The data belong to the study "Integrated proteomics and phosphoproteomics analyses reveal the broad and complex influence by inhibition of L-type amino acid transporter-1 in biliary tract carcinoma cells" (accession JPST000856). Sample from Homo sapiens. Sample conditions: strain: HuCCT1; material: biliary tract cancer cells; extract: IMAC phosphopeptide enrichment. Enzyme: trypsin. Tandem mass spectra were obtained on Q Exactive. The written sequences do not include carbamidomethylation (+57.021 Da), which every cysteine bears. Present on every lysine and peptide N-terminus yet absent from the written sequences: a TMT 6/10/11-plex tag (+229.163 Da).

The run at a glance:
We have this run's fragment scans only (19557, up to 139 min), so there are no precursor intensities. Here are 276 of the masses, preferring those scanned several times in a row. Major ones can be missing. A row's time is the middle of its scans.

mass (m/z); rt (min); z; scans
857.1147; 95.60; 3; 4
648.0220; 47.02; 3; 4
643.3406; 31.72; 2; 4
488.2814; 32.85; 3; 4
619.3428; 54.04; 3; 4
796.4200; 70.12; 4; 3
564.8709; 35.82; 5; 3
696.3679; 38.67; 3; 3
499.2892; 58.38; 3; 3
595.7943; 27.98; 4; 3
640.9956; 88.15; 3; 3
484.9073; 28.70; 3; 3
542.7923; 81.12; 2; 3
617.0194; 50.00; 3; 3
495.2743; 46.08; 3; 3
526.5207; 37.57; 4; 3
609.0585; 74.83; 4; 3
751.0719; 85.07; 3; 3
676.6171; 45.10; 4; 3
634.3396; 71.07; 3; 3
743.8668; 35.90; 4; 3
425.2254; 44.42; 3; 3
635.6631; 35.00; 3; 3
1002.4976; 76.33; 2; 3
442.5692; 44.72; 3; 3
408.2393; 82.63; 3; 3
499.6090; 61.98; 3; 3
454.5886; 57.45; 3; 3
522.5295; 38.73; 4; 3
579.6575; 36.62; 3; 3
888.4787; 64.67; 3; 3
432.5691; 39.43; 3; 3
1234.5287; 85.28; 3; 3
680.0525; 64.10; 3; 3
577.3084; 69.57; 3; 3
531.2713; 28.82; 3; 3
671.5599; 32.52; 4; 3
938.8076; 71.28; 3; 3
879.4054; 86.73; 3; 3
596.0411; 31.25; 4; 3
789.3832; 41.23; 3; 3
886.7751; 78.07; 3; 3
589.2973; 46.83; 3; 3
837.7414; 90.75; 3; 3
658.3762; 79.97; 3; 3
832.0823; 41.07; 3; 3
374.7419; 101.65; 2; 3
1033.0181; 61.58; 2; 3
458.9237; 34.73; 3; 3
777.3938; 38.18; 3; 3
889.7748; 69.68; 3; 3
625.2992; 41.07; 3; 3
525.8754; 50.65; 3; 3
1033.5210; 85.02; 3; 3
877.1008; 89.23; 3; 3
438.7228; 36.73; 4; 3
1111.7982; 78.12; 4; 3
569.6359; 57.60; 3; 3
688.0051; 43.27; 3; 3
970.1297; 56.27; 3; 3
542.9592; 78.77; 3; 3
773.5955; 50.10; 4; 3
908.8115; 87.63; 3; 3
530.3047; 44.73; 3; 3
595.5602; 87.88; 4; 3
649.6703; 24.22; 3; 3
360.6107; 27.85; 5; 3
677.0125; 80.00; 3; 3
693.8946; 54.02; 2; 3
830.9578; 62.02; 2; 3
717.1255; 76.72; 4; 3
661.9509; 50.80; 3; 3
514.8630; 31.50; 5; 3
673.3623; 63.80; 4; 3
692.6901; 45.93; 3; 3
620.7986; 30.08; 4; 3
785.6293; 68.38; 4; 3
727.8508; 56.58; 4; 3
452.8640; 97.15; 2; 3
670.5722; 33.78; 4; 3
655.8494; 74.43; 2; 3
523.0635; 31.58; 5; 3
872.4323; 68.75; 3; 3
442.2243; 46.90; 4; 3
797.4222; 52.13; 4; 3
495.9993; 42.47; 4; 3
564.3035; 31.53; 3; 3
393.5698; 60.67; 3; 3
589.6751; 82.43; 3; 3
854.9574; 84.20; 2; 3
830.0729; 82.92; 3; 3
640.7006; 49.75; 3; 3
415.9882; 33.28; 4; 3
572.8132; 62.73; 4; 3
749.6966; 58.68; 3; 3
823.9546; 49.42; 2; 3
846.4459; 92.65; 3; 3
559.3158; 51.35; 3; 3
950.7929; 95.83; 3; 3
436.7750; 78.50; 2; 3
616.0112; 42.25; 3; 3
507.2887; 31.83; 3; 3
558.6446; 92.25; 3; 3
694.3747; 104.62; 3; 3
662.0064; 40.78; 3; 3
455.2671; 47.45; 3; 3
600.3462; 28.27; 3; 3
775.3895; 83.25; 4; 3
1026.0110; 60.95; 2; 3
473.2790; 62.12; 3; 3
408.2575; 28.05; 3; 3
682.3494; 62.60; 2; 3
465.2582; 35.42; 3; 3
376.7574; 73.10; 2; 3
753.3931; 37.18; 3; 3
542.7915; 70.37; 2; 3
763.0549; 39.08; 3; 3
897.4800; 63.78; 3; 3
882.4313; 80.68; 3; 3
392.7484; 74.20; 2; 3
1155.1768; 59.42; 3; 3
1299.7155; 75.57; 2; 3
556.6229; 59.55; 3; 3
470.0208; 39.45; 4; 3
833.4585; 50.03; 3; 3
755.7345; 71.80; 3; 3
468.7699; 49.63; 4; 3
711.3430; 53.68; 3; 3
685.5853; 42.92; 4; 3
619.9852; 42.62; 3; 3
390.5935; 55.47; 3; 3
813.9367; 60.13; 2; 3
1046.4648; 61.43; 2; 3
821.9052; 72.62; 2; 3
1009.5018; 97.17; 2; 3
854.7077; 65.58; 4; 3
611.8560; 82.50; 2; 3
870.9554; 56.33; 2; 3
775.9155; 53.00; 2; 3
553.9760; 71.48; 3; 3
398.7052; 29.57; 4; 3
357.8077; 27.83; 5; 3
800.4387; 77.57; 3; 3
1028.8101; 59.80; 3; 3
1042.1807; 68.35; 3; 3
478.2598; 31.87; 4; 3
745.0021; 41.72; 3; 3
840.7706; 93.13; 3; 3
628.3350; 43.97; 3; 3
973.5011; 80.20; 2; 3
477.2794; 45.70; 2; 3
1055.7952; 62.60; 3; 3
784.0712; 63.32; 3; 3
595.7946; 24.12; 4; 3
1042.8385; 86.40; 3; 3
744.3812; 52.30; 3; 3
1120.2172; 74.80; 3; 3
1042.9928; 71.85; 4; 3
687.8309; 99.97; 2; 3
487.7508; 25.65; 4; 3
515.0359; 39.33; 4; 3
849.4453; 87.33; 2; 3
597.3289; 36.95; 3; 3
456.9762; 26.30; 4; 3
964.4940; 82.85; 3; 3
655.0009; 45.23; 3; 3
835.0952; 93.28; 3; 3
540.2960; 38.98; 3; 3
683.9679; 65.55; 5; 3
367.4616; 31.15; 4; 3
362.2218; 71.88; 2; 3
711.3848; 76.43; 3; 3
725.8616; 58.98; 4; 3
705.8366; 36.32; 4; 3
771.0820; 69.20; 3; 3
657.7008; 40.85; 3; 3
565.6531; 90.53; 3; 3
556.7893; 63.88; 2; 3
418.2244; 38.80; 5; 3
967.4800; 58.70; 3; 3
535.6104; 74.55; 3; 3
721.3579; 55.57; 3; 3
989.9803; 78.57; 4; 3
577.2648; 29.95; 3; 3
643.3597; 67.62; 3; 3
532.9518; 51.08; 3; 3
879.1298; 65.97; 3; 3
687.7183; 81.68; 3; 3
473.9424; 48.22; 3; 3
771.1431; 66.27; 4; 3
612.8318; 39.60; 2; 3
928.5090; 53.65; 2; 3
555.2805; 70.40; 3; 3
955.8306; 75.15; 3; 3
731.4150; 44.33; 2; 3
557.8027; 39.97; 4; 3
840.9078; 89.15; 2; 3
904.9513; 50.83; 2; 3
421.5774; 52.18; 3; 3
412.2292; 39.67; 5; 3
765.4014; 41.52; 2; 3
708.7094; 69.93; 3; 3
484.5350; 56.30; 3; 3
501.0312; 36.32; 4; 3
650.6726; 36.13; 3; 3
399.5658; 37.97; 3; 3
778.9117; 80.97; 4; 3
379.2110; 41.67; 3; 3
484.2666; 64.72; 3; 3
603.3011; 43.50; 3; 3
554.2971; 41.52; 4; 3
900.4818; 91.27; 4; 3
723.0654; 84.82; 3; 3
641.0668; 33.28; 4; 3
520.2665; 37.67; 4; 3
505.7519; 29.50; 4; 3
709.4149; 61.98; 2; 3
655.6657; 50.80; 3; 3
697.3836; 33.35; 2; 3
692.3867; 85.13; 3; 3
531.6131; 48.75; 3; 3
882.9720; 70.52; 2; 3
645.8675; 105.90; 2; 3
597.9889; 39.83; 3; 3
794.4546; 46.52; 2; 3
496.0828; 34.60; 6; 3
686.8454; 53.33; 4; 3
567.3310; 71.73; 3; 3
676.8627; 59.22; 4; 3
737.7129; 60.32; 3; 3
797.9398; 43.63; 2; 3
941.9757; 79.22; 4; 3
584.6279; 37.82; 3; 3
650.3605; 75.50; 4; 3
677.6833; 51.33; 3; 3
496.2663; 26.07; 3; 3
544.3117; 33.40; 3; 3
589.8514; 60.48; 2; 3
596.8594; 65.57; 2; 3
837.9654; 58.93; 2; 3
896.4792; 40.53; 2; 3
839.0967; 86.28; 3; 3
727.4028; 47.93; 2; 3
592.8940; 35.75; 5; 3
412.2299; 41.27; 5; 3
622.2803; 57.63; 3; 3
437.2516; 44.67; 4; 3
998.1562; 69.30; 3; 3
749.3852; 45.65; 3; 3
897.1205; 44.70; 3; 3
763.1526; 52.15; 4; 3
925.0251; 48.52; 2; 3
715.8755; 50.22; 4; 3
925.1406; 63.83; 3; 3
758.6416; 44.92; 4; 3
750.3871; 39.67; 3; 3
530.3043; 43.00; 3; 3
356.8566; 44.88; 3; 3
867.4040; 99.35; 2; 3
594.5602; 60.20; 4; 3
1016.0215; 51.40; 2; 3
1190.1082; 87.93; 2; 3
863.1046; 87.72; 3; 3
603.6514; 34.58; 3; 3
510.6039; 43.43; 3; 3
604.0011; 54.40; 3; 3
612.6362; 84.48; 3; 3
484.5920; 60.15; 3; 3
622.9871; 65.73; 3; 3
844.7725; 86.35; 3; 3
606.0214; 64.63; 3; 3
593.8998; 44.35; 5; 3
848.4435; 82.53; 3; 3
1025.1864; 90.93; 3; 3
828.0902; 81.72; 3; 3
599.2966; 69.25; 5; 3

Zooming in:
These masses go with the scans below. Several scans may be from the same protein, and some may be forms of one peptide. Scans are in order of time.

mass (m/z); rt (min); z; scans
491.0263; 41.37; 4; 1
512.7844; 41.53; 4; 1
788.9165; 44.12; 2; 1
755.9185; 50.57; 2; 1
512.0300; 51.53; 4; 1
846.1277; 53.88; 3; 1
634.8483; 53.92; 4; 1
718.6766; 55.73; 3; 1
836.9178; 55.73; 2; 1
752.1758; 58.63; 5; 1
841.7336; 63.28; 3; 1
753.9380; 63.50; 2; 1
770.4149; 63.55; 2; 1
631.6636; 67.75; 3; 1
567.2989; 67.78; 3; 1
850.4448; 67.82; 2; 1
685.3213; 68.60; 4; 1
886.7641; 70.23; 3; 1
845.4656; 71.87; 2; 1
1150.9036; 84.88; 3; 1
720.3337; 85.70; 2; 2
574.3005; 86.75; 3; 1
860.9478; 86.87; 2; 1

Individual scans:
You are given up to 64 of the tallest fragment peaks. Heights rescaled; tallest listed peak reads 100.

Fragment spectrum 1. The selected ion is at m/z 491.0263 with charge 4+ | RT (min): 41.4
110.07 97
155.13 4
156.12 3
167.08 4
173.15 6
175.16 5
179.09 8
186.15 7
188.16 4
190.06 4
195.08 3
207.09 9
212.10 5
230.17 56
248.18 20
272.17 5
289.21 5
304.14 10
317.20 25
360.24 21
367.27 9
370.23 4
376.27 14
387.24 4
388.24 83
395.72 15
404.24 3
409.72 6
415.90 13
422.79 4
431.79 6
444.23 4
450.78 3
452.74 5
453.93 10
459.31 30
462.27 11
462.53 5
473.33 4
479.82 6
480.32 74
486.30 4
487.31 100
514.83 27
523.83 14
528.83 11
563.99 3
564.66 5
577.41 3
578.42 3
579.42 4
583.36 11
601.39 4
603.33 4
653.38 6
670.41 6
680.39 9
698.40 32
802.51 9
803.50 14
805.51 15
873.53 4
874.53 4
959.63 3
Best candidate: SAVPNHS(+79.97)PEKK
Match confidence: 0.99
Protein: ADP-ribosylation factor GTPase-activating protein 2 (ARFGAP2, Q8N6H7)
Annotation:
| m/z | ion |
|---|---|
| 376.27 | y1+ |
| 367.27 | y2++ |
| 431.79 | y3++ |
| 959.63 | y4+ |
| 480.32 | y4++ |
| 317.20 | b1+ |
| 388.24 | b2+ |
| 487.31 | b3+ |
| 698.40 | b5+ |
| 422.79 | y3-H2O++ |
| 514.83 | y5-H3PO4++ |
| 583.36 | y6-H3PO4++ |
| 370.23 | b2-H2O+ |
| 680.39 | b5-H2O+ |
| 409.72 | b6-NH3++ |
| 452.74 | b7-H3PO4++ |
| 289.21 | a1+ |
| 360.24 | a2+ |
| 459.31 | a3+ |
| 670.41 | a5+ |
| 212.10 | int PN |
| 110.07 | Imm-H |
| 230.17 | cleaved tag |

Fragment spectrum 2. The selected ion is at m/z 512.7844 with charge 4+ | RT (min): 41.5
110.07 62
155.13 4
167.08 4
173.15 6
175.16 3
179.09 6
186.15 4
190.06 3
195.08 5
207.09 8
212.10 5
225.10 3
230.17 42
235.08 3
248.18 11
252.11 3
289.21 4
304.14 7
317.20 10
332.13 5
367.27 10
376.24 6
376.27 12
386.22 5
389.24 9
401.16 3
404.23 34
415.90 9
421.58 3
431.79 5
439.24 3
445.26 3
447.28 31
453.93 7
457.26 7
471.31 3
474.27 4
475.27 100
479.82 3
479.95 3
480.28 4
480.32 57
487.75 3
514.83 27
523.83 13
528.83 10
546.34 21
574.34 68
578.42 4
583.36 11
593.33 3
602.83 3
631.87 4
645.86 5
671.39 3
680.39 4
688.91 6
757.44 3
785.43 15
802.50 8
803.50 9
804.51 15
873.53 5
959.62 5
Relative to scan 1, this peptide measures about 87.03 Da heavier. Recurring here: that scan's b1+, y1+, y2++, y3++, y4+ and y4++. Shifted by that mass: scan 1's b2+ to 475.27 (b3+ here), b3+ to 574.34 (b4+ here), b5+ to 785.43 (b6+ here).
Best candidate: SSAVPNHS(+79.97)PEKK
Match confidence: 0.99
Protein: ADP-ribosylation factor GTPase-activating protein 2 (ARFGAP2, Q8N6H7)
Annotation:
| m/z | ion |
|---|---|
| 376.27 | y1+ |
| 367.27 | y2++ |
| 431.79 | y3++ |
| 959.62 | y4+ |
| 480.32 | y4++ |
| 317.20 | b1+ |
| 404.23 | b2+ |
| 475.27 | b3+ |
| 574.34 | b4+ |
| 671.39 | b5+ |
| 785.43 | b6+ |
| 471.31 | y4-H2O++ |
| 514.83 | y5-H3PO4++ |
| 583.36 | y6-H3PO4++ |
| 688.91 | y8-H3PO4++ |
| 386.22 | b2-H2O+ |
| 457.26 | b3-H2O+ |
| 289.21 | a1+ |
| 376.24 | a2+ |
| 447.28 | a3+ |
| 546.34 | a4+ |
| 757.44 | a6+ |
| 212.10 | int PN |
| 252.11 | int NH |
| 110.07 | Imm-H |
| 230.17 | cleaved tag |

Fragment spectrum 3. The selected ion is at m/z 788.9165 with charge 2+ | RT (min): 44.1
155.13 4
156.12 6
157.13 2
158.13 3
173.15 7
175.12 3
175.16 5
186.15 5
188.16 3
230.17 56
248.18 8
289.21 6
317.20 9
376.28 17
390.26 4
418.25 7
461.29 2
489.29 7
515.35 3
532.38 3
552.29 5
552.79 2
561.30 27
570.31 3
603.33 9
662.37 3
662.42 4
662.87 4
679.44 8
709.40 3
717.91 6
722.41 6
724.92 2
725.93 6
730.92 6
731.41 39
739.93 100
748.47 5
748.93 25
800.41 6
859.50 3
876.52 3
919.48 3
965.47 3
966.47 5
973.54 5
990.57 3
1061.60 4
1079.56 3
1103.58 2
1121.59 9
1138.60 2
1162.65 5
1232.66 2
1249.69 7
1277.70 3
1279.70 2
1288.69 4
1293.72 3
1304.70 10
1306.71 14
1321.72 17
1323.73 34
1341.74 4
Best candidate: STANQS(+79.97)FRK
Match confidence: 0.99
Protein: Rho-associated protein kinase 1 (ROCK1, Q13464)
Annotation:
| m/z | ion |
|---|---|
| 376.28 | y1+ |
| 532.38 | y2+ |
| 679.44 | y3+ |
| 317.20 | b1+ |
| 418.25 | b2+ |
| 489.29 | b3+ |
| 603.33 | b4+ |
| 515.35 | y2-NH3+ |
| 662.42 | y3-NH3+ |
| 748.47 | y4-H3PO4+ |
| 876.52 | y5-H3PO4+ |
| 990.57 | y6-H3PO4+ |
| 1061.60 | y7-H3PO4+ |
| 1162.65 | y8-H3PO4+ |
| 800.41 | b6-H3PO4+ |
| 1103.58 | b8-H3PO4+ |
| 552.29 | b8-H3PO4++ |
| 289.21 | a1+ |
| 390.26 | a2+ |
| 461.29 | a3+ |
| 739.93 | precursor-H3PO4++ |
| 230.17 | cleaved tag |

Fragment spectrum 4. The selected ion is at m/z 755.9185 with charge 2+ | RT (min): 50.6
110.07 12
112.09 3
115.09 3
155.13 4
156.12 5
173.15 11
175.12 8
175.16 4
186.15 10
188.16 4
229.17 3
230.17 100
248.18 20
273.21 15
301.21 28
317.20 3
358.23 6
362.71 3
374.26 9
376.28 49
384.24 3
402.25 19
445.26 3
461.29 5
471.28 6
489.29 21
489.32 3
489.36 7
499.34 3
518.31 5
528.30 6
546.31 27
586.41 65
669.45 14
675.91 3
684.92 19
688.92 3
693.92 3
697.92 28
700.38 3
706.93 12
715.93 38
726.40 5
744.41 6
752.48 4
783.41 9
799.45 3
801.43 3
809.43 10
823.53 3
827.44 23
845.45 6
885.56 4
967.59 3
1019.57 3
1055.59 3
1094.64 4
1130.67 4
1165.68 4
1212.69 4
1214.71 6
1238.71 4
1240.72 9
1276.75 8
Best candidate: ATSGPTT(+79.97)PLK
Match confidence: 0.99
Protein: Uncharacterized protein C6orf132 (C6orf132, Q5T0Z8)
Annotation:
| m/z | ion |
|---|---|
| 376.28 | y1+ |
| 489.36 | y2+ |
| 586.41 | y3+ |
| 301.21 | b1+ |
| 402.25 | b2+ |
| 489.29 | b3+ |
| 546.31 | b4+ |
| 744.41 | b6+ |
| 669.45 | y4-H3PO4+ |
| 384.24 | b2-H2O+ |
| 471.28 | b3-H2O+ |
| 528.30 | b4-H2O+ |
| 726.40 | b6-H2O+ |
| 827.44 | b7-H3PO4+ |
| 273.21 | a1+ |
| 374.26 | a2+ |
| 461.29 | a3+ |
| 518.31 | a4+ |
| 706.93 | precursor-H3PO4++ |
| 230.17 | cleaved tag |

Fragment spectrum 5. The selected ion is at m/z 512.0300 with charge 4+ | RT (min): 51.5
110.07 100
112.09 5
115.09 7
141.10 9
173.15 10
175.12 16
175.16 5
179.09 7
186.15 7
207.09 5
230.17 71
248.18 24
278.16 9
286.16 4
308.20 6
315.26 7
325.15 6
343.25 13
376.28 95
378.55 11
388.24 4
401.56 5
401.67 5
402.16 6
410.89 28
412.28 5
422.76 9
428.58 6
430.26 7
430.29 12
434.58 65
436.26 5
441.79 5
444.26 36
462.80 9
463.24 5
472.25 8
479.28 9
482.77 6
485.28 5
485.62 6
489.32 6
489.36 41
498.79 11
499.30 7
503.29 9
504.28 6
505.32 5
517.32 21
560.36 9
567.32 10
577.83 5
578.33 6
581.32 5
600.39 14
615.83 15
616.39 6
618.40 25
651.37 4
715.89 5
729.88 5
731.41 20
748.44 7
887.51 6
Best candidate: LSSVDRHHS(+79.97)VEIK
Match confidence: 0.99
Protein: Scaffold attachment factor B2 (SAFB2, Q14151)
Annotation:
| m/z | ion |
|---|---|
| 376.28 | y1+ |
| 489.36 | y2+ |
| 618.40 | y3+ |
| 343.25 | b1+ |
| 430.29 | b2+ |
| 517.32 | b3+ |
| 616.39 | b4+ |
| 731.41 | b5+ |
| 887.51 | b6+ |
| 444.26 | b6++ |
| 581.32 | b8++ |
| 600.39 | y3-H2O+ |
| 412.28 | b2-H2O+ |
| 499.30 | b3-H2O+ |
| 504.28 | b7-NH3++ |
| 615.83 | b9-H3PO4++ |
| 729.88 | b11-H3PO4++ |
| 315.26 | a1+ |
| 489.32 | a3+ |
| 110.07 | Imm-H |
| 112.09 | Imm-R-NH3 |
| 230.17 | cleaved tag |

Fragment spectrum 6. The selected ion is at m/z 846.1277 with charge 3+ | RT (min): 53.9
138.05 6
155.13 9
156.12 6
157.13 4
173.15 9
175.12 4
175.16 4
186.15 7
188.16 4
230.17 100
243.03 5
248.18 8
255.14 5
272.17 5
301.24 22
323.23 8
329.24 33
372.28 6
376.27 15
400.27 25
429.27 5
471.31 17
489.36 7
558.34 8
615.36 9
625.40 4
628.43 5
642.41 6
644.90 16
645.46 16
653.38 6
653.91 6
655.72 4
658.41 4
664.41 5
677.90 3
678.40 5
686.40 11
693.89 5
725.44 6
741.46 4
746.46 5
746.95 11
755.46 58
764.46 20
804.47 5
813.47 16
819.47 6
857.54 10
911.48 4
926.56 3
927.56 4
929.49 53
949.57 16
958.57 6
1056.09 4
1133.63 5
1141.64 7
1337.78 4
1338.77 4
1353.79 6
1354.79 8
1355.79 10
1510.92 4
Best candidate: VAASGAQDPEKS(+79.97)PDRLK
Match confidence: 0.99
Protein: Centrosome and spindle pole-associated protein 1 (CSPP1, Q1MSJ5)
Annotation:
| m/z | ion |
|---|---|
| 376.27 | y1+ |
| 489.36 | y2+ |
| 645.46 | y3+ |
| 323.23 | y3++ |
| 857.54 | y5+ |
| 429.27 | y5++ |
| 329.24 | b1+ |
| 400.27 | b2+ |
| 471.31 | b3+ |
| 558.34 | b4+ |
| 615.36 | b5+ |
| 686.40 | b6+ |
| 929.49 | b8+ |
| 628.43 | y3-NH3+ |
| 926.56 | y6-H3PO4+ |
| 642.41 | y7-H3PO4++ |
| 755.46 | y9-H3PO4++ |
| 911.48 | b8-H2O+ |
| 301.24 | a1+ |
| 372.28 | a2+ |
| 658.41 | a6+ |
| 813.47 | precursor-H3PO4+++ |
| 230.17 | cleaved tag |
| 927.56 | y6-H3PO4+ 13C |

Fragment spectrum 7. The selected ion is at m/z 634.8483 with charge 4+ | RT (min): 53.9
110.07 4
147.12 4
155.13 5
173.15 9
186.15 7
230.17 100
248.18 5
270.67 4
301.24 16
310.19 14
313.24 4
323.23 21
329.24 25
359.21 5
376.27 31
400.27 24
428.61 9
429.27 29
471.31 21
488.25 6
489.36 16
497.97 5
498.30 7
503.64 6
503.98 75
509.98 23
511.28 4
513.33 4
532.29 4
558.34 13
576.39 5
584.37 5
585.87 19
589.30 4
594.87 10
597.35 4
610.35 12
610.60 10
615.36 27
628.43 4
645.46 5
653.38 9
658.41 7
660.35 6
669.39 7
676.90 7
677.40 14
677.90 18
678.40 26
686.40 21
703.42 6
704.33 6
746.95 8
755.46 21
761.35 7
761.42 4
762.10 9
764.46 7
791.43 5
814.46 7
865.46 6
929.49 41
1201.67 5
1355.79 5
The same neutral mass as scan 6, in a different charge state and at about the same time. The peaks in common include that scan's b5+, b6+, b8+, y1+, y2+, y3+, y3++ and y5++.
Best candidate: VAASGAQDPEKS(+79.97)PDRLK
Match confidence: 0.99
Protein: Centrosome and spindle pole-associated protein 1 (CSPP1, Q1MSJ5)
Annotation:
| m/z | ion |
|---|---|
| 376.27 | y1+ |
| 489.36 | y2+ |
| 645.46 | y3+ |
| 323.23 | y3++ |
| 429.27 | y5++ |
| 660.35 | y13+++ |
| 329.24 | b1+ |
| 400.27 | b2+ |
| 471.31 | b3+ |
| 558.34 | b4+ |
| 615.36 | b5+ |
| 686.40 | b6+ |
| 814.46 | b7+ |
| 929.49 | b8+ |
| 628.43 | y3-NH3+ |
| 755.46 | y9-H3PO4++ |
| 597.35 | b5-H2O+ |
| 791.43 | b12-H3PO4++ |
| 301.24 | a1+ |
| 658.41 | a6+ |
| 610.35 | precursor-H3PO4++++ |
| 230.17 | cleaved tag |
| 610.60 | precursor-H3PO4++++ 13C |

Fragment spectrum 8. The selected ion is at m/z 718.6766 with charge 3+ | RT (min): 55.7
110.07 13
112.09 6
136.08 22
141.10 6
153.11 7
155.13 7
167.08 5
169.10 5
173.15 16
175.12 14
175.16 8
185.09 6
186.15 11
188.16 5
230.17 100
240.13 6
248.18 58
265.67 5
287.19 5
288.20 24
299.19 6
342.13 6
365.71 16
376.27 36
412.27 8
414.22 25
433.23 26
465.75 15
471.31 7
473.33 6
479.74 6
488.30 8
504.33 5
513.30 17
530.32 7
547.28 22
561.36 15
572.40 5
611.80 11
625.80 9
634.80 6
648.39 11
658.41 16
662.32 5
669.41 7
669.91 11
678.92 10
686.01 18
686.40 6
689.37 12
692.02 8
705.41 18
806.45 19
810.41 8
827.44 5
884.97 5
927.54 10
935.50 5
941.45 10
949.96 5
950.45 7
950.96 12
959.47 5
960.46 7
Best candidate: GSRPMS(+79.97)MYETGSGQK
Match confidence: 0.99
Protein: ARF GTPase-activating protein GIT2 (GIT2, Q14161)
Annotation:
| m/z | ion |
|---|---|
| 376.27 | y1+ |
| 504.33 | y2+ |
| 561.36 | y3+ |
| 648.39 | y4+ |
| 705.41 | y5+ |
| 806.45 | y6+ |
| 935.50 | y7+ |
| 287.19 | b1+ |
| 530.32 | b3+ |
| 265.67 | b3++ |
| 513.30 | b3-NH3+ |
| 827.44 | b6-H3PO4+ |
| 414.22 | b6-H3PO4++ |
| 479.74 | b7-H3PO4++ |
| 625.80 | b9-H3PO4++ |
| 686.01 | precursor-H3PO4+++ |
| 112.09 | Imm-R-NH3 |
| 136.08 | Imm-Y |
| 230.17 | cleaved tag |

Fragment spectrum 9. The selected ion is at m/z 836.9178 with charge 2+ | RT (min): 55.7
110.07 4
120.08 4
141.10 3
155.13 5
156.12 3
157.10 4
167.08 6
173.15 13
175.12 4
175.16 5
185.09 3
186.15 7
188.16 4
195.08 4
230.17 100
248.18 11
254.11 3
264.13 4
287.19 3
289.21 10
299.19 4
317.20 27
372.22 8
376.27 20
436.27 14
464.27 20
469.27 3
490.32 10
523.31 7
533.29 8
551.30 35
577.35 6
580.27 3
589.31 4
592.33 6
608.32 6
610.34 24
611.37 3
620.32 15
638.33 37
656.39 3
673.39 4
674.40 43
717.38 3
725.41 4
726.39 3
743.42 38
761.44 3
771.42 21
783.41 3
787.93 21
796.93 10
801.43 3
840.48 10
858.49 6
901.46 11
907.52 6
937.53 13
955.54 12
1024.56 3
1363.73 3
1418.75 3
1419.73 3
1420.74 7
Best candidate: SFSSPPS(+79.97)PSNK
Match confidence: 0.95
Protein: Uncharacterized protein C6orf132 (C6orf132, Q5T0Z8)
Annotation:
| m/z | ion |
|---|---|
| 376.27 | y1+ |
| 490.32 | y2+ |
| 577.35 | y3+ |
| 674.40 | y4+ |
| 317.20 | b1+ |
| 464.27 | b2+ |
| 551.30 | b3+ |
| 638.33 | b4+ |
| 656.39 | y4-H2O+ |
| 743.42 | y5-H3PO4+ |
| 372.22 | y5-H3PO4++ |
| 840.48 | y6-H3PO4+ |
| 937.53 | y7-H3PO4+ |
| 469.27 | y7-H3PO4++ |
| 1024.56 | y8-H3PO4+ |
| 533.29 | b3-H2O+ |
| 620.32 | b4-H2O+ |
| 717.38 | b5-H2O+ |
| 901.46 | b7-H3PO4+ |
| 289.21 | a1+ |
| 436.27 | a2+ |
| 523.31 | a3+ |
| 610.34 | a4+ |
| 787.93 | precursor-H3PO4++ |
| 157.10 | int SP-CO |
| 167.08 | int SP-H2O |
| 185.09 | int SP |
| 120.08 | Imm-F |
| 230.17 | cleaved tag |

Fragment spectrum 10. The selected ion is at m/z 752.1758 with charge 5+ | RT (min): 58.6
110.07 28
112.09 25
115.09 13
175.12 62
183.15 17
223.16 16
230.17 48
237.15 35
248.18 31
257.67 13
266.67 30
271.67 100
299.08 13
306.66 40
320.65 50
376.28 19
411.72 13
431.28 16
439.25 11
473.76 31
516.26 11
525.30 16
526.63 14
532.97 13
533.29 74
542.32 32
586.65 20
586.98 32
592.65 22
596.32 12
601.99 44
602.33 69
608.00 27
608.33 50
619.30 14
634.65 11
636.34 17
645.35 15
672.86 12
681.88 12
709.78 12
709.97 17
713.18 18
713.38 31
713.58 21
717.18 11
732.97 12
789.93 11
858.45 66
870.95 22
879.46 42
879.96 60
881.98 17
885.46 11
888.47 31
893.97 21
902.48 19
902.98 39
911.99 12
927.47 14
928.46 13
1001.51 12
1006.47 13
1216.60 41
Best candidate: SRS(+79.97)PITTNHRPSPDPEQRPLRS(+79.97)PLDNMIR
Match confidence: 0.90
Protein: Transcription factor ETV6 (ETV6, P41212)
Annotation:
| m/z | ion |
|---|---|
| 175.12 | y1+ |
| 533.29 | y4+ |
| 858.45 | y7+ |
| 634.65 | y15+++ |
| 237.15 | b2++ |
| 320.65 | b3++ |
| 928.46 | b14++ |
| 619.30 | b14+++ |
| 516.26 | y4-NH3+ |
| 927.47 | y8-H3PO4+ |
| 902.48 | y15-H3PO4++ |
| 542.32 | b3-H3PO4+ |
| 271.67 | b3-H3PO4++ |
| 879.46 | b14-H3PO4++ |
| 110.07 | Imm-H |
| 112.09 | Imm-R-NH3 |
| 230.17 | cleaved tag |
| 879.96 | b14-H3PO4++ 13C |
| 902.98 | y15-H3PO4++ 13C |

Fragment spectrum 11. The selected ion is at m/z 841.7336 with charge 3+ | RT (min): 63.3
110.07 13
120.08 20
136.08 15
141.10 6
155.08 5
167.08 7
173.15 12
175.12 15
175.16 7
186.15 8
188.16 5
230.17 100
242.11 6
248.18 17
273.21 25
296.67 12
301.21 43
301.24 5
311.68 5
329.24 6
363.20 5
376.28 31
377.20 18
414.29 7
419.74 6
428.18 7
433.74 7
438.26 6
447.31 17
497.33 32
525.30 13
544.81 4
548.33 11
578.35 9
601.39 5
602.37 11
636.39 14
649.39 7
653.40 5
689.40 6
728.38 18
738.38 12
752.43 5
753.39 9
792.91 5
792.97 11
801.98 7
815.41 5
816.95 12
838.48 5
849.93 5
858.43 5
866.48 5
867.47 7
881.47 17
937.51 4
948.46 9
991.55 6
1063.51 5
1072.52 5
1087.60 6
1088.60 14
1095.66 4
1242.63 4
Best candidate: APGSADYGFAPAAGRS(+79.97)PYTTTR
Match confidence: 0.55
Protein: Uncharacterized protein C6orf132 (C6orf132, Q5T0Z8), if the peptide is right
Annotation:
| m/z | ion |
|---|---|
| 175.12 | y1+ |
| 738.38 | y6+ |
| 301.21 | b1+ |
| 728.38 | b6+ |
| 948.46 | b8+ |
| 273.21 | a1+ |
| 242.11 | int PGS |
| 428.18 | int PGSAD |
| 120.08 | Imm-F |
| 136.08 | Imm-Y |
| 230.17 | cleaved tag |

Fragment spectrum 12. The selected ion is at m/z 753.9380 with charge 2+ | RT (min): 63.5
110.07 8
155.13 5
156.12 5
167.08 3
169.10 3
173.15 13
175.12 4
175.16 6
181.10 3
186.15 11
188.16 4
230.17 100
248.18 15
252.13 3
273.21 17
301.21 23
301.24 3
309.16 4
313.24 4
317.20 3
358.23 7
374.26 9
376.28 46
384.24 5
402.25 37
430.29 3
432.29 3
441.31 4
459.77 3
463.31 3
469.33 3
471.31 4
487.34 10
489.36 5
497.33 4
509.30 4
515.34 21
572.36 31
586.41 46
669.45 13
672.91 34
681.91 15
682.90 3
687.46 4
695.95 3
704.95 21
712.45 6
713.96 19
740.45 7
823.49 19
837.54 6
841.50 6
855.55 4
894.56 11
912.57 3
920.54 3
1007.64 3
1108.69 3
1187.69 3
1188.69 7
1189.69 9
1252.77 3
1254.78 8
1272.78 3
Best candidate: ATLGPAT(+79.97)PLK
Match confidence: 0.99
Protein: Uncharacterized protein C6orf132 (C6orf132, Q5T0Z8)
Annotation:
| m/z | ion |
|---|---|
| 376.28 | y1+ |
| 489.36 | y2+ |
| 586.41 | y3+ |
| 301.21 | b1+ |
| 402.25 | b2+ |
| 515.34 | b3+ |
| 572.36 | b4+ |
| 740.45 | b6+ |
| 669.45 | y4-H3PO4+ |
| 837.54 | y6-H3PO4+ |
| 894.56 | y7-H3PO4+ |
| 1007.64 | y8-H3PO4+ |
| 1108.69 | y9-H3PO4+ |
| 384.24 | b2-H2O+ |
| 497.33 | b3-H2O+ |
| 823.49 | b7-H3PO4+ |
| 920.54 | b8-H3PO4+ |
| 273.21 | a1+ |
| 374.26 | a2+ |
| 487.34 | a3+ |
| 712.45 | a6+ |
| 704.95 | precursor-H3PO4++ |
| 169.10 | int PA |
| 230.17 | cleaved tag |

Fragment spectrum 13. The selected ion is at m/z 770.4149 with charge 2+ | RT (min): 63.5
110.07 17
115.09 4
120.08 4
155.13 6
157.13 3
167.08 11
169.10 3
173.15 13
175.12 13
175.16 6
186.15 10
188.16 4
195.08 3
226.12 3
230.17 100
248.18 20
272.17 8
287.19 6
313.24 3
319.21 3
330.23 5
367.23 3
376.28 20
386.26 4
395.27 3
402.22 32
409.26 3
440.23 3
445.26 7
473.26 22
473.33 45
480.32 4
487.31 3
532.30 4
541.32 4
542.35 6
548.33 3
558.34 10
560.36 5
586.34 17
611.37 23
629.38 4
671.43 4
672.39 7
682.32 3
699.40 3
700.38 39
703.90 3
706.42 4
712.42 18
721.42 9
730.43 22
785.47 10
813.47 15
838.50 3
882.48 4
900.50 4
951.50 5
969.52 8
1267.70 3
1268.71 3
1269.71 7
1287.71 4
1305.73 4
Best candidate: GDALNLSS(+79.97)PK
Match confidence: 0.85
Runners-up: GDALNLS(+79.97)SPK, probability 0.15
Positional isomers that this scan does not fully resolve.
Protein: Zinc finger and SCAN domain-containing protein 5A (ZSCAN5A, Q9BUG6) (or a close relative)
Annotation, assuming the first:
| m/z | ion |
|---|---|
| 376.28 | y1+ |
| 473.33 | y2+ |
| 287.19 | b1+ |
| 402.22 | b2+ |
| 473.26 | b3+ |
| 586.34 | b4+ |
| 700.38 | b5+ |
| 813.47 | b6+ |
| 900.50 | b7+ |
| 542.35 | y3-H3PO4+ |
| 629.38 | y4-H3PO4+ |
| 882.48 | b7-H2O+ |
| 969.52 | b8-H3PO4+ |
| 445.26 | a3+ |
| 558.34 | a4+ |
| 672.39 | a5+ |
| 785.47 | a6+ |
| 721.42 | precursor-H3PO4++ |
| 230.17 | cleaved tag |

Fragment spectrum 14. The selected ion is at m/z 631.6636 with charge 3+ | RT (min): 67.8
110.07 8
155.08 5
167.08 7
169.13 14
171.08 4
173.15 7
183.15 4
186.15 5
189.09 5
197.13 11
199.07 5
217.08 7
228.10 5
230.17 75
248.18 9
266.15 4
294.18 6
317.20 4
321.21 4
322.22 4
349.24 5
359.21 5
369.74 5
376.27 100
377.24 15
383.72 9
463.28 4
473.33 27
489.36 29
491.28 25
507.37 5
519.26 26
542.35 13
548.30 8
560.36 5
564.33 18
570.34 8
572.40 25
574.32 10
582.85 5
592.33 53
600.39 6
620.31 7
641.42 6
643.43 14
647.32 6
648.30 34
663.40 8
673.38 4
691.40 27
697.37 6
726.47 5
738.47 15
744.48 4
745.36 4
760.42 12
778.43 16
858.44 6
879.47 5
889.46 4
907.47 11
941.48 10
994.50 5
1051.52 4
Best candidate: FNTVSESGTAT(+79.97)LK
Match confidence: 0.98
Protein: Uncharacterized protein C6orf132 (C6orf132, Q5T0Z8)
Annotation:
| m/z | ion |
|---|---|
| 376.27 | y1+ |
| 489.36 | y2+ |
| 377.24 | b1+ |
| 491.28 | b2+ |
| 592.33 | b3+ |
| 691.40 | b4+ |
| 778.43 | b5+ |
| 907.47 | b6+ |
| 994.50 | b7+ |
| 1051.52 | b8+ |
| 572.40 | y3-H3PO4+ |
| 643.43 | y4-H3PO4+ |
| 322.22 | y4-H3PO4++ |
| 744.48 | y5-H3PO4+ |
| 574.32 | b3-H2O+ |
| 673.38 | b4-H2O+ |
| 760.42 | b5-H2O+ |
| 889.46 | b6-H2O+ |
| 349.24 | a1+ |
| 463.28 | a2+ |
| 564.33 | a3+ |
| 663.40 | a4+ |
| 879.47 | a6+ |
| 189.09 | int SE-CO |
| 199.07 | int SE-H2O |
| 217.08 | int SE |
| 230.17 | cleaved tag |

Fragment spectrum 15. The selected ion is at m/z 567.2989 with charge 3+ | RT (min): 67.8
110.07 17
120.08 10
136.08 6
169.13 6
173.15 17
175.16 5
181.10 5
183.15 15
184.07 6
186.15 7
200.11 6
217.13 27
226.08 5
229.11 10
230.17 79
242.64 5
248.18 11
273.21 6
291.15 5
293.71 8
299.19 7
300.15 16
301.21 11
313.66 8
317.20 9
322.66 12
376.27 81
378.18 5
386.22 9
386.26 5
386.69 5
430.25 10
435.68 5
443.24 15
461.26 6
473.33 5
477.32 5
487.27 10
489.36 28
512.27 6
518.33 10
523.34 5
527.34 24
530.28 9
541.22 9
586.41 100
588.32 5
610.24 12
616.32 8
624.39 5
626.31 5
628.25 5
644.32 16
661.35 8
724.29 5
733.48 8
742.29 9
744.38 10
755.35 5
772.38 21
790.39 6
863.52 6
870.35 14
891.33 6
Best candidate: SS(+79.97)GSNQPFPIK
Match confidence: 0.80
Runners-up: S(+79.97)SGSNQPFPIK, probability 0.15
Positional isomers that this scan does not fully resolve.
Protein: Palmitoyltransferase ZDHHC20 (ZDHHC20, Q5W0Z9)
Annotation, assuming the first:
| m/z | ion |
|---|---|
| 376.27 | y1+ |
| 489.36 | y2+ |
| 586.41 | y3+ |
| 293.71 | y3++ |
| 733.48 | y4+ |
| 317.20 | b1+ |
| 541.22 | b3+ |
| 628.25 | b4+ |
| 742.29 | b5+ |
| 870.35 | b6+ |
| 386.22 | b2-H3PO4+ |
| 443.24 | b3-H3PO4+ |
| 530.28 | b4-H3PO4+ |
| 610.24 | b4-H2O+ |
| 644.32 | b5-H3PO4+ |
| 724.29 | b5-H2O+ |
| 772.38 | b6-H3PO4+ |
| 120.08 | Imm-F |
| 230.17 | cleaved tag |

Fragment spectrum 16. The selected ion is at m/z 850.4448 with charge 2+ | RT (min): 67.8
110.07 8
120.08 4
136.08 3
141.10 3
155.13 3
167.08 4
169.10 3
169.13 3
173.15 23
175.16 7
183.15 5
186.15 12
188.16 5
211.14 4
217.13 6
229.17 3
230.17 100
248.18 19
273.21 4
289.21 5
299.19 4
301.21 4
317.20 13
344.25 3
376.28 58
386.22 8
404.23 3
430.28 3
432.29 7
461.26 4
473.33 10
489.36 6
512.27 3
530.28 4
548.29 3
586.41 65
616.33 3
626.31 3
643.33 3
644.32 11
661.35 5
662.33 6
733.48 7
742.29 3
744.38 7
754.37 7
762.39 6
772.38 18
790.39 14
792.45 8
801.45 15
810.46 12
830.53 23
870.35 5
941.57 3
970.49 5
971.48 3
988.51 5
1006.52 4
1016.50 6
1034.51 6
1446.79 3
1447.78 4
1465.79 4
Best candidate: SSGS(+79.97)NQPFPIK
Match confidence: 0.99
Protein: Palmitoyltransferase ZDHHC20 (ZDHHC20, Q5W0Z9)
Annotation:
| m/z | ion |
|---|---|
| 376.28 | y1+ |
| 489.36 | y2+ |
| 586.41 | y3+ |
| 733.48 | y4+ |
| 830.53 | y5+ |
| 317.20 | b1+ |
| 404.23 | b2+ |
| 461.26 | b3+ |
| 742.29 | b5+ |
| 870.35 | b6+ |
| 941.57 | y6-NH3+ |
| 386.22 | b2-H2O+ |
| 530.28 | b4-H3PO4+ |
| 644.32 | b5-H3PO4+ |
| 772.38 | b6-H3PO4+ |
| 1016.50 | b8-H3PO4+ |
| 289.21 | a1+ |
| 801.45 | precursor-H3PO4++ |
| 183.15 | int PI-CO |
| 211.14 | int PI |
| 120.08 | Imm-F |
| 230.17 | cleaved tag |

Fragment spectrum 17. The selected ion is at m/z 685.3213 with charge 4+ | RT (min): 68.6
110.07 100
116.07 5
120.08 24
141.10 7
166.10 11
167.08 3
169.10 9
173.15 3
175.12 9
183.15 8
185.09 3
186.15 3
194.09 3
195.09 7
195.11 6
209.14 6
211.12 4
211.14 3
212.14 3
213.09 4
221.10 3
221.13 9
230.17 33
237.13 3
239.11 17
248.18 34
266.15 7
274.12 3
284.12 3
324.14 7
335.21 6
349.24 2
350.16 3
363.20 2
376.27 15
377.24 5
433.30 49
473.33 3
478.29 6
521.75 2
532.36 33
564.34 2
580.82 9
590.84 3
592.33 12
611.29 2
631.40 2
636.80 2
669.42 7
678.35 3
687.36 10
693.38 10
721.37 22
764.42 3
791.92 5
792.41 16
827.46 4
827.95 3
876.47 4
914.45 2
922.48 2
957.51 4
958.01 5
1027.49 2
Best candidate: HTFSGVAS(+79.97)VES(+79.97)SSGEAFHVGK
Match confidence: 0.10
Runners-up: HTFS(+79.97)GVAS(+79.97)VESSSGEAFHVGK, probability 0.10; HTFSGVASVES(+79.97)S(+79.97)SGEAFHVGK, probability 0.10; HTFSGVAS(+79.97)VESS(+79.97)SGEAFHVGK, probability 0.10
Positional isomers that this scan does not fully resolve.
Protein: Alpha-2-HS-glycoprotein (AHSG, P12763, Bos taurus), a common contaminant, if the peptide is right
Annotation, assuming the first:
| m/z | ion |
|---|---|
| 376.27 | y1+ |
| 433.30 | y2+ |
| 532.36 | y3+ |
| 669.42 | y4+ |
| 335.21 | y4++ |
| 580.82 | y9++ |
| 209.14 | int HV-CO |
| 237.13 | int HV |
| 110.07 | Imm-H |
| 120.08 | Imm-F |
| 230.17 | cleaved tag |

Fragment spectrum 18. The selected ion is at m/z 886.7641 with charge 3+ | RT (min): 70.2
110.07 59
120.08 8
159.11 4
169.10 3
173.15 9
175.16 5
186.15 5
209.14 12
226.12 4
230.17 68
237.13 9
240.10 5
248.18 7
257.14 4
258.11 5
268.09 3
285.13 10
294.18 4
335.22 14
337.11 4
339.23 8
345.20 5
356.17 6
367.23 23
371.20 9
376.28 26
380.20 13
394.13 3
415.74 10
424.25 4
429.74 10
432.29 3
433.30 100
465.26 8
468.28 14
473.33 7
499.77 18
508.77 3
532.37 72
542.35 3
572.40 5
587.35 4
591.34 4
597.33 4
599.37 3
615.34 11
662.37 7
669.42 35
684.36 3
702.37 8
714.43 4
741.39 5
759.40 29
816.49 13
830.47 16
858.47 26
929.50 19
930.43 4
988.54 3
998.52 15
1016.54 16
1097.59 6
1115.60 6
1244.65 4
Best candidate: HTFSGVASVES(+79.97)SSGEAFHVGK
Match confidence: 0.40
Runners-up: HTFSGVASVESSS(+79.97)GEAFHVGK, probability 0.25; HTFSGVASVESS(+79.97)SGEAFHVGK, probability 0.20
Positional isomers that this scan does not fully resolve.
Protein: Alpha-2-HS-glycoprotein (AHSG, P12763, Bos taurus), a common contaminant
Annotation, assuming the first:
| m/z | ion |
|---|---|
| 376.28 | y1+ |
| 433.30 | y2+ |
| 532.37 | y3+ |
| 669.42 | y4+ |
| 335.22 | y4++ |
| 816.49 | y5+ |
| 367.23 | b1+ |
| 468.28 | b2+ |
| 615.34 | b3+ |
| 702.37 | b4+ |
| 759.40 | b5+ |
| 380.20 | b5++ |
| 858.47 | b6+ |
| 429.74 | b6++ |
| 929.50 | b7+ |
| 465.26 | b7++ |
| 1016.54 | b8+ |
| 508.77 | b8++ |
| 1115.60 | b9+ |
| 1244.65 | b10+ |
| 597.33 | b3-H2O+ |
| 684.36 | b4-H2O+ |
| 741.39 | b5-H2O+ |
| 371.20 | b5-H2O++ |
| 998.52 | b8-H2O+ |
| 499.77 | b8-H2O++ |
| 1097.59 | b9-H2O+ |
| 339.23 | a1+ |
| 587.35 | a3+ |
| 830.47 | a6+ |
| 988.54 | a8+ |
| 209.14 | int HV-CO |
| 237.13 | int HV |
| 240.10 | int GEA-H2O |
| 257.14 | int FH-CO |
| 258.11 | int GEA |
| 285.13 | int FH |
| 356.17 | int AFH |
| 110.07 | Imm-H |
| 120.08 | Imm-F |
| 230.17 | cleaved tag |

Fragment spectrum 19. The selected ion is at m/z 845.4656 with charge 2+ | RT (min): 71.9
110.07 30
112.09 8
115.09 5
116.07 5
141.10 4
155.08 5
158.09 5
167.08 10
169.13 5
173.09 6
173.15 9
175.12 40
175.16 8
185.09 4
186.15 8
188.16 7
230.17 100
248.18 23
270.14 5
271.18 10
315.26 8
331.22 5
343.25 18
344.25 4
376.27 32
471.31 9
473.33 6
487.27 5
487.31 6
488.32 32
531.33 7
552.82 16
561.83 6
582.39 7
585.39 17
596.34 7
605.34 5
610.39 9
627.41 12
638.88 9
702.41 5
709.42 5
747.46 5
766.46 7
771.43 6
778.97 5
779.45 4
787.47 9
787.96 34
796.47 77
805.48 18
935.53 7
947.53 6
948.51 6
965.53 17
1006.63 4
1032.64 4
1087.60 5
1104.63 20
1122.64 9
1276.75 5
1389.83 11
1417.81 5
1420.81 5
Best candidate: LQRPPS(+79.97)VDSIIR
Match confidence: 0.99
Protein: Centrosome and spindle pole-associated protein 1 (CSPP1, Q1MSJ5)
Annotation:
| m/z | ion |
|---|---|
| 175.12 | y1+ |
| 488.32 | y4+ |
| 702.41 | y6+ |
| 343.25 | b1+ |
| 471.31 | b2+ |
| 627.41 | b3+ |
| 158.09 | y1-NH3+ |
| 271.18 | y2-NH3+ |
| 771.43 | y7-H3PO4+ |
| 965.53 | y9-H3PO4+ |
| 610.39 | b3-NH3+ |
| 1104.63 | b8-H3PO4+ |
| 552.82 | b8-H3PO4++ |
| 596.34 | b9-H3PO4++ |
| 709.42 | b11-H3PO4++ |
| 315.26 | a1+ |
| 796.47 | precursor-H3PO4++ |
| 112.09 | Imm-R-NH3 |
| 230.17 | cleaved tag |

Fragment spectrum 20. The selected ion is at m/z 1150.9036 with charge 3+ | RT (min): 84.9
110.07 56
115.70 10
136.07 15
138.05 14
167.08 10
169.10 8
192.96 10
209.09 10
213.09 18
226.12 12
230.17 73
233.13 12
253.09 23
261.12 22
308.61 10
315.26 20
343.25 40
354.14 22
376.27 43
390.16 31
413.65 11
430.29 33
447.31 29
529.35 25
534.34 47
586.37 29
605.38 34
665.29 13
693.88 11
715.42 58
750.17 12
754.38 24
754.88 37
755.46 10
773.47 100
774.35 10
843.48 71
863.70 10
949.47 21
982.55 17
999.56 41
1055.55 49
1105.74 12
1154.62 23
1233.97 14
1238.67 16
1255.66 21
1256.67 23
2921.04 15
Best candidate: LSVGEQPDVTHDPYEFLQS(+79.97)PEPAASAK
Match confidence: 0.95
Protein: Bromodomain-containing protein 9 (BRD9, Q9H8M2)
Annotation:
| m/z | ion |
|---|---|
| 376.27 | y1+ |
| 447.31 | y2+ |
| 534.34 | y3+ |
| 605.38 | y4+ |
| 773.47 | y6+ |
| 999.56 | y8+ |
| 343.25 | b1+ |
| 430.29 | b2+ |
| 529.35 | b3+ |
| 586.37 | b4+ |
| 715.42 | b5+ |
| 843.48 | b6+ |
| 1055.55 | b8+ |
| 1154.62 | b9+ |
| 1255.66 | b10+ |
| 754.38 | b12++ |
| 755.46 | y6-H2O+ |
| 315.26 | a1+ |
| 169.10 | int PA |
| 213.09 | int PD |
| 226.12 | int QP |
| 233.13 | int PY-CO |
| 253.09 | int HD |
| 261.12 | int PY |
| 354.14 | int THD |
| 390.16 | int PYE |
| 665.29 | int PDVTHD |
| 110.07 | Imm-H |
| 136.07 | Imm-Y |
| 230.17 | cleaved tag |
| 754.88 | b12++ 13C |
| 1256.67 | b10+ 13C |

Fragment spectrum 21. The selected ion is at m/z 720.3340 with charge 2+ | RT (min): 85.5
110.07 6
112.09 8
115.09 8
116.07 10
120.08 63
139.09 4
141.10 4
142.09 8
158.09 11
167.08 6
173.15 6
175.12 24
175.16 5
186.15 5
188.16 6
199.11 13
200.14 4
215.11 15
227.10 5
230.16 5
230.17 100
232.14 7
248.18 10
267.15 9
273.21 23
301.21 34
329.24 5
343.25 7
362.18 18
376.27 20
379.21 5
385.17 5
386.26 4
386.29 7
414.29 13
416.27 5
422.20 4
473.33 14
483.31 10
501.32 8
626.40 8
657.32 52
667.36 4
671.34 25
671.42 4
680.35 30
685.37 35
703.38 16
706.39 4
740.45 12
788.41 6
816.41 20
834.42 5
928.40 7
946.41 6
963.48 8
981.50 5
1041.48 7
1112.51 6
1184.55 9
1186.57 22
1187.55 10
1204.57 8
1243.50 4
Best candidate: AISS(+79.97)DMFFGR
Match confidence: 0.80
Runners-up: AIS(+79.97)SDMFFGR, probability 0.15
Positional isomers that this scan does not fully resolve.
Protein: ADP-ribosylation factor GTPase-activating protein 2 (ARFGAP2, Q8N6H7)
Annotation, assuming the first:
| m/z | ion |
|---|---|
| 175.12 | y1+ |
| 232.14 | y2+ |
| 379.21 | y3+ |
| 657.32 | y5+ |
| 301.21 | b1+ |
| 414.29 | b2+ |
| 501.32 | b3+ |
| 158.09 | y1-NH3+ |
| 215.11 | y2-NH3+ |
| 362.18 | y3-NH3+ |
| 928.40 | y8-H3PO4+ |
| 1041.48 | y9-H3PO4+ |
| 483.31 | b3-H2O+ |
| 685.37 | b5-H3PO4+ |
| 816.41 | b6-H3PO4+ |
| 963.48 | b7-H3PO4+ |
| 273.21 | a1+ |
| 386.29 | a2+ |
| 473.33 | a3+ |
| 671.34 | precursor-H3PO4++ |
| 112.09 | Imm-R-NH3 |
| 120.08 | Imm-F |
| 230.17 | cleaved tag |

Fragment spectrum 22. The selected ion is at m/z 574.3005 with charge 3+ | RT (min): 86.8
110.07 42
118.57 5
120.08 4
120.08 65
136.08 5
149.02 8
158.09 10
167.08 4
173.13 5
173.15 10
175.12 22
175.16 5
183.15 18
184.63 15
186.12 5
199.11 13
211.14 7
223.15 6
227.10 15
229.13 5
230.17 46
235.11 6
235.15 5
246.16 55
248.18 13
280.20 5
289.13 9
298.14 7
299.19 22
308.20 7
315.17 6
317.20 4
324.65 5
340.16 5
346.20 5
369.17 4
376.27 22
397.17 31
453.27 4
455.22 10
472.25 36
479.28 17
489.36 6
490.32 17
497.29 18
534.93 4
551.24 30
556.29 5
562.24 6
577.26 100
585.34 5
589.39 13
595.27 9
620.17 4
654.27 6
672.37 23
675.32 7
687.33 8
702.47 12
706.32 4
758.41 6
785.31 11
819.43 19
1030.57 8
Best candidate: S(+79.97)PTPPLFSLPEAR
Match confidence: 0.98
Protein: THO complex subunit 1 (THOC1, Q96FV9)
Annotation:
| m/z | ion |
|---|---|
| 175.12 | y1+ |
| 246.16 | y2+ |
| 472.25 | y4+ |
| 585.34 | y5+ |
| 672.37 | y6+ |
| 819.43 | y7+ |
| 397.17 | b1+ |
| 595.27 | b3+ |
| 158.09 | y1-NH3+ |
| 229.13 | y2-NH3+ |
| 455.22 | y4-NH3+ |
| 497.29 | b3-H3PO4+ |
| 577.26 | b3-H2O+ |
| 369.17 | a1+ |
| 183.15 | int PL-CO |
| 199.11 | int PT |
| 211.14 | int PL |
| 227.10 | int PE |
| 235.11 | int FS |
| 298.14 | int PEA |
| 308.20 | int PPL |
| 120.08 | Imm-F |
| 230.17 | cleaved tag |

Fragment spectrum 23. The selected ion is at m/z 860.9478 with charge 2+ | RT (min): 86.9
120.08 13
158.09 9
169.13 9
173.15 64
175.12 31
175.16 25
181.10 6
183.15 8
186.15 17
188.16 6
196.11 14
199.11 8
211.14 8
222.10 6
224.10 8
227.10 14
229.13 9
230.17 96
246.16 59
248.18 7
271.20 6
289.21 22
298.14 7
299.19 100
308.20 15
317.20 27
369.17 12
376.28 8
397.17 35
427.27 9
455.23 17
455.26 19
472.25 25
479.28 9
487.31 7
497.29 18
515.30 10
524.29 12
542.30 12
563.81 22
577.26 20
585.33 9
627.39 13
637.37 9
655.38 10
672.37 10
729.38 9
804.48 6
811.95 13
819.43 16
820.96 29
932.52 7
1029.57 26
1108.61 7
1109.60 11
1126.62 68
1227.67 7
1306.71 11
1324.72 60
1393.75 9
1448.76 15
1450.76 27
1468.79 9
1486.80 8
The same neutral mass as scan 22, at another charge and at about the same time. Recurring here: scan 22's b1+, y1+, y2+, y4+, y5+, y6+ and y7+.
Best candidate: S(+79.97)PTPPLFSLPEAR
Match confidence: 0.99
Protein: THO complex subunit 1 (THOC1, Q96FV9)
Annotation:
| m/z | ion |
|---|---|
| 175.12 | y1+ |
| 246.16 | y2+ |
| 472.25 | y4+ |
| 585.33 | y5+ |
| 672.37 | y6+ |
| 819.43 | y7+ |
| 932.52 | y8+ |
| 1029.57 | y9+ |
| 1126.62 | y10+ |
| 563.81 | y10++ |
| 1227.67 | y11+ |
| 1324.72 | y12+ |
| 397.17 | b1+ |
| 158.09 | y1-NH3+ |
| 229.13 | y2-NH3+ |
| 455.23 | y4-NH3+ |
| 1108.61 | y10-H2O+ |
| 1109.60 | y10-NH3+ |
| 1306.71 | y12-H2O+ |
| 497.29 | b3-H3PO4+ |
| 577.26 | b3-H2O+ |
| 804.48 | b6-H3PO4+ |
| 369.17 | a1+ |
| 811.95 | precursor-H3PO4++ |
| 181.10 | int PT-H2O |
| 183.15 | int PL-CO |
| 199.11 | int PT |
| 211.14 | int PL |
| 227.10 | int PE |
| 298.14 | int PEA |
| 308.20 | int PPL |
| 455.26 | int PPLF |
| 542.30 | int PPLFS |
| 655.38 | int PPLFSL |
| 120.08 | Imm-F |
| 230.17 | cleaved tag |

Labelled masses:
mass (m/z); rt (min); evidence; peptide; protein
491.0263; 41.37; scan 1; SAVPNHS(+79.97)PEKK; ARFGAP2
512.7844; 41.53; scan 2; SSAVPNHS(+79.97)PEKK; ARFGAP2
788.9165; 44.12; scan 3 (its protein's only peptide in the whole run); STANQS(+79.97)FRK; ROCK1 (rests on one peptide)
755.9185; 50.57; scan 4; ATSGPTT(+79.97)PLK; C6orf132
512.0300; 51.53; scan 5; LSSVDRHHS(+79.97)VEIK; SAFB2
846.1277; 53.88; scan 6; VAASGAQDPEKS(+79.97)PDRLK; CSPP1
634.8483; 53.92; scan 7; VAASGAQDPEKS(+79.97)PDRLK; CSPP1
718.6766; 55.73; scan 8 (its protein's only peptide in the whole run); GSRPMS(+79.97)MYETGSGQK; GIT2 (rests on one peptide)
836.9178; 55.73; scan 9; SFSSPPS(+79.97)PSNK; C6orf132
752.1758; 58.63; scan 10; SRS(+79.97)PITTNHRPSPDPEQRPLRS(+79.97)PLDNMIR; ETV6
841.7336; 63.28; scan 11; APGSADYGFAPAAGRS(+79.97)PYTTTR (uncertain); C6orf132, if the peptide is right
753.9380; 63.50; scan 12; ATLGPAT(+79.97)PLK; C6orf132
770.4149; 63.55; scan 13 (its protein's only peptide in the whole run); GDALNLSS(+79.97)PK (site uncertain); ZSCAN5A (or a close relative) (rests on one peptide)
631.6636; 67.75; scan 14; FNTVSESGTAT(+79.97)LK; C6orf132
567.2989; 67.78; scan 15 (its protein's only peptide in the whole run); SS(+79.97)GSNQPFPIK (site uncertain); ZDHHC20 (rests on one peptide)
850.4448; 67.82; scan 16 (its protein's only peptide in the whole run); SSGS(+79.97)NQPFPIK; ZDHHC20 (rests on one peptide)
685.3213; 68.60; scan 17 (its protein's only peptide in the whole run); HTFSGVAS(+79.97)VES(+79.97)SSGEAFHVGK (only a guess); AHSG of Bos taurus, a contaminant, if the peptide is right (rests on one peptide)
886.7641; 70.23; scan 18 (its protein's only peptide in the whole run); HTFSGVASVES(+79.97)SSGEAFHVGK (site uncertain); AHSG of Bos taurus, a contaminant (rests on one peptide)
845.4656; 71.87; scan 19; LQRPPS(+79.97)VDSIIR; CSPP1
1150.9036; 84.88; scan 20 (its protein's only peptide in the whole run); LSVGEQPDVTHDPYEFLQS(+79.97)PEPAASAK; BRD9 (rests on one peptide)
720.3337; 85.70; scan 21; AISS(+79.97)DMFFGR (site uncertain); ARFGAP2
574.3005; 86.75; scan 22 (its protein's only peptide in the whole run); S(+79.97)PTPPLFSLPEAR; THOC1 (rests on one peptide)
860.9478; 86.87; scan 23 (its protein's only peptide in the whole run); S(+79.97)PTPPLFSLPEAR; THOC1 (rests on one peptide)

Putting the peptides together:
- Scans 1, 2 and 21: 3 peptides of ADP-ribosylation factor GTPase-activating protein 2 (ARFGAP2, Q8N6H7). These scans cover residues 139-150 and 430-439 of its 521 residues.
- Scans 4, 9, 12 and 14: 4 peptides of Uncharacterized protein C6orf132 (C6orf132, Q5T0Z8). These scans cover residues 58-70, 665-684 and 963-973 of its 1188 residues. Scan 11 may belong here too.
- Scans 6, 7 and 19: 2 peptides of Centrosome and spindle pole-associated protein 1 (CSPP1, Q1MSJ5). These scans cover residues 448-464 and 896-907 of its 1256 residues.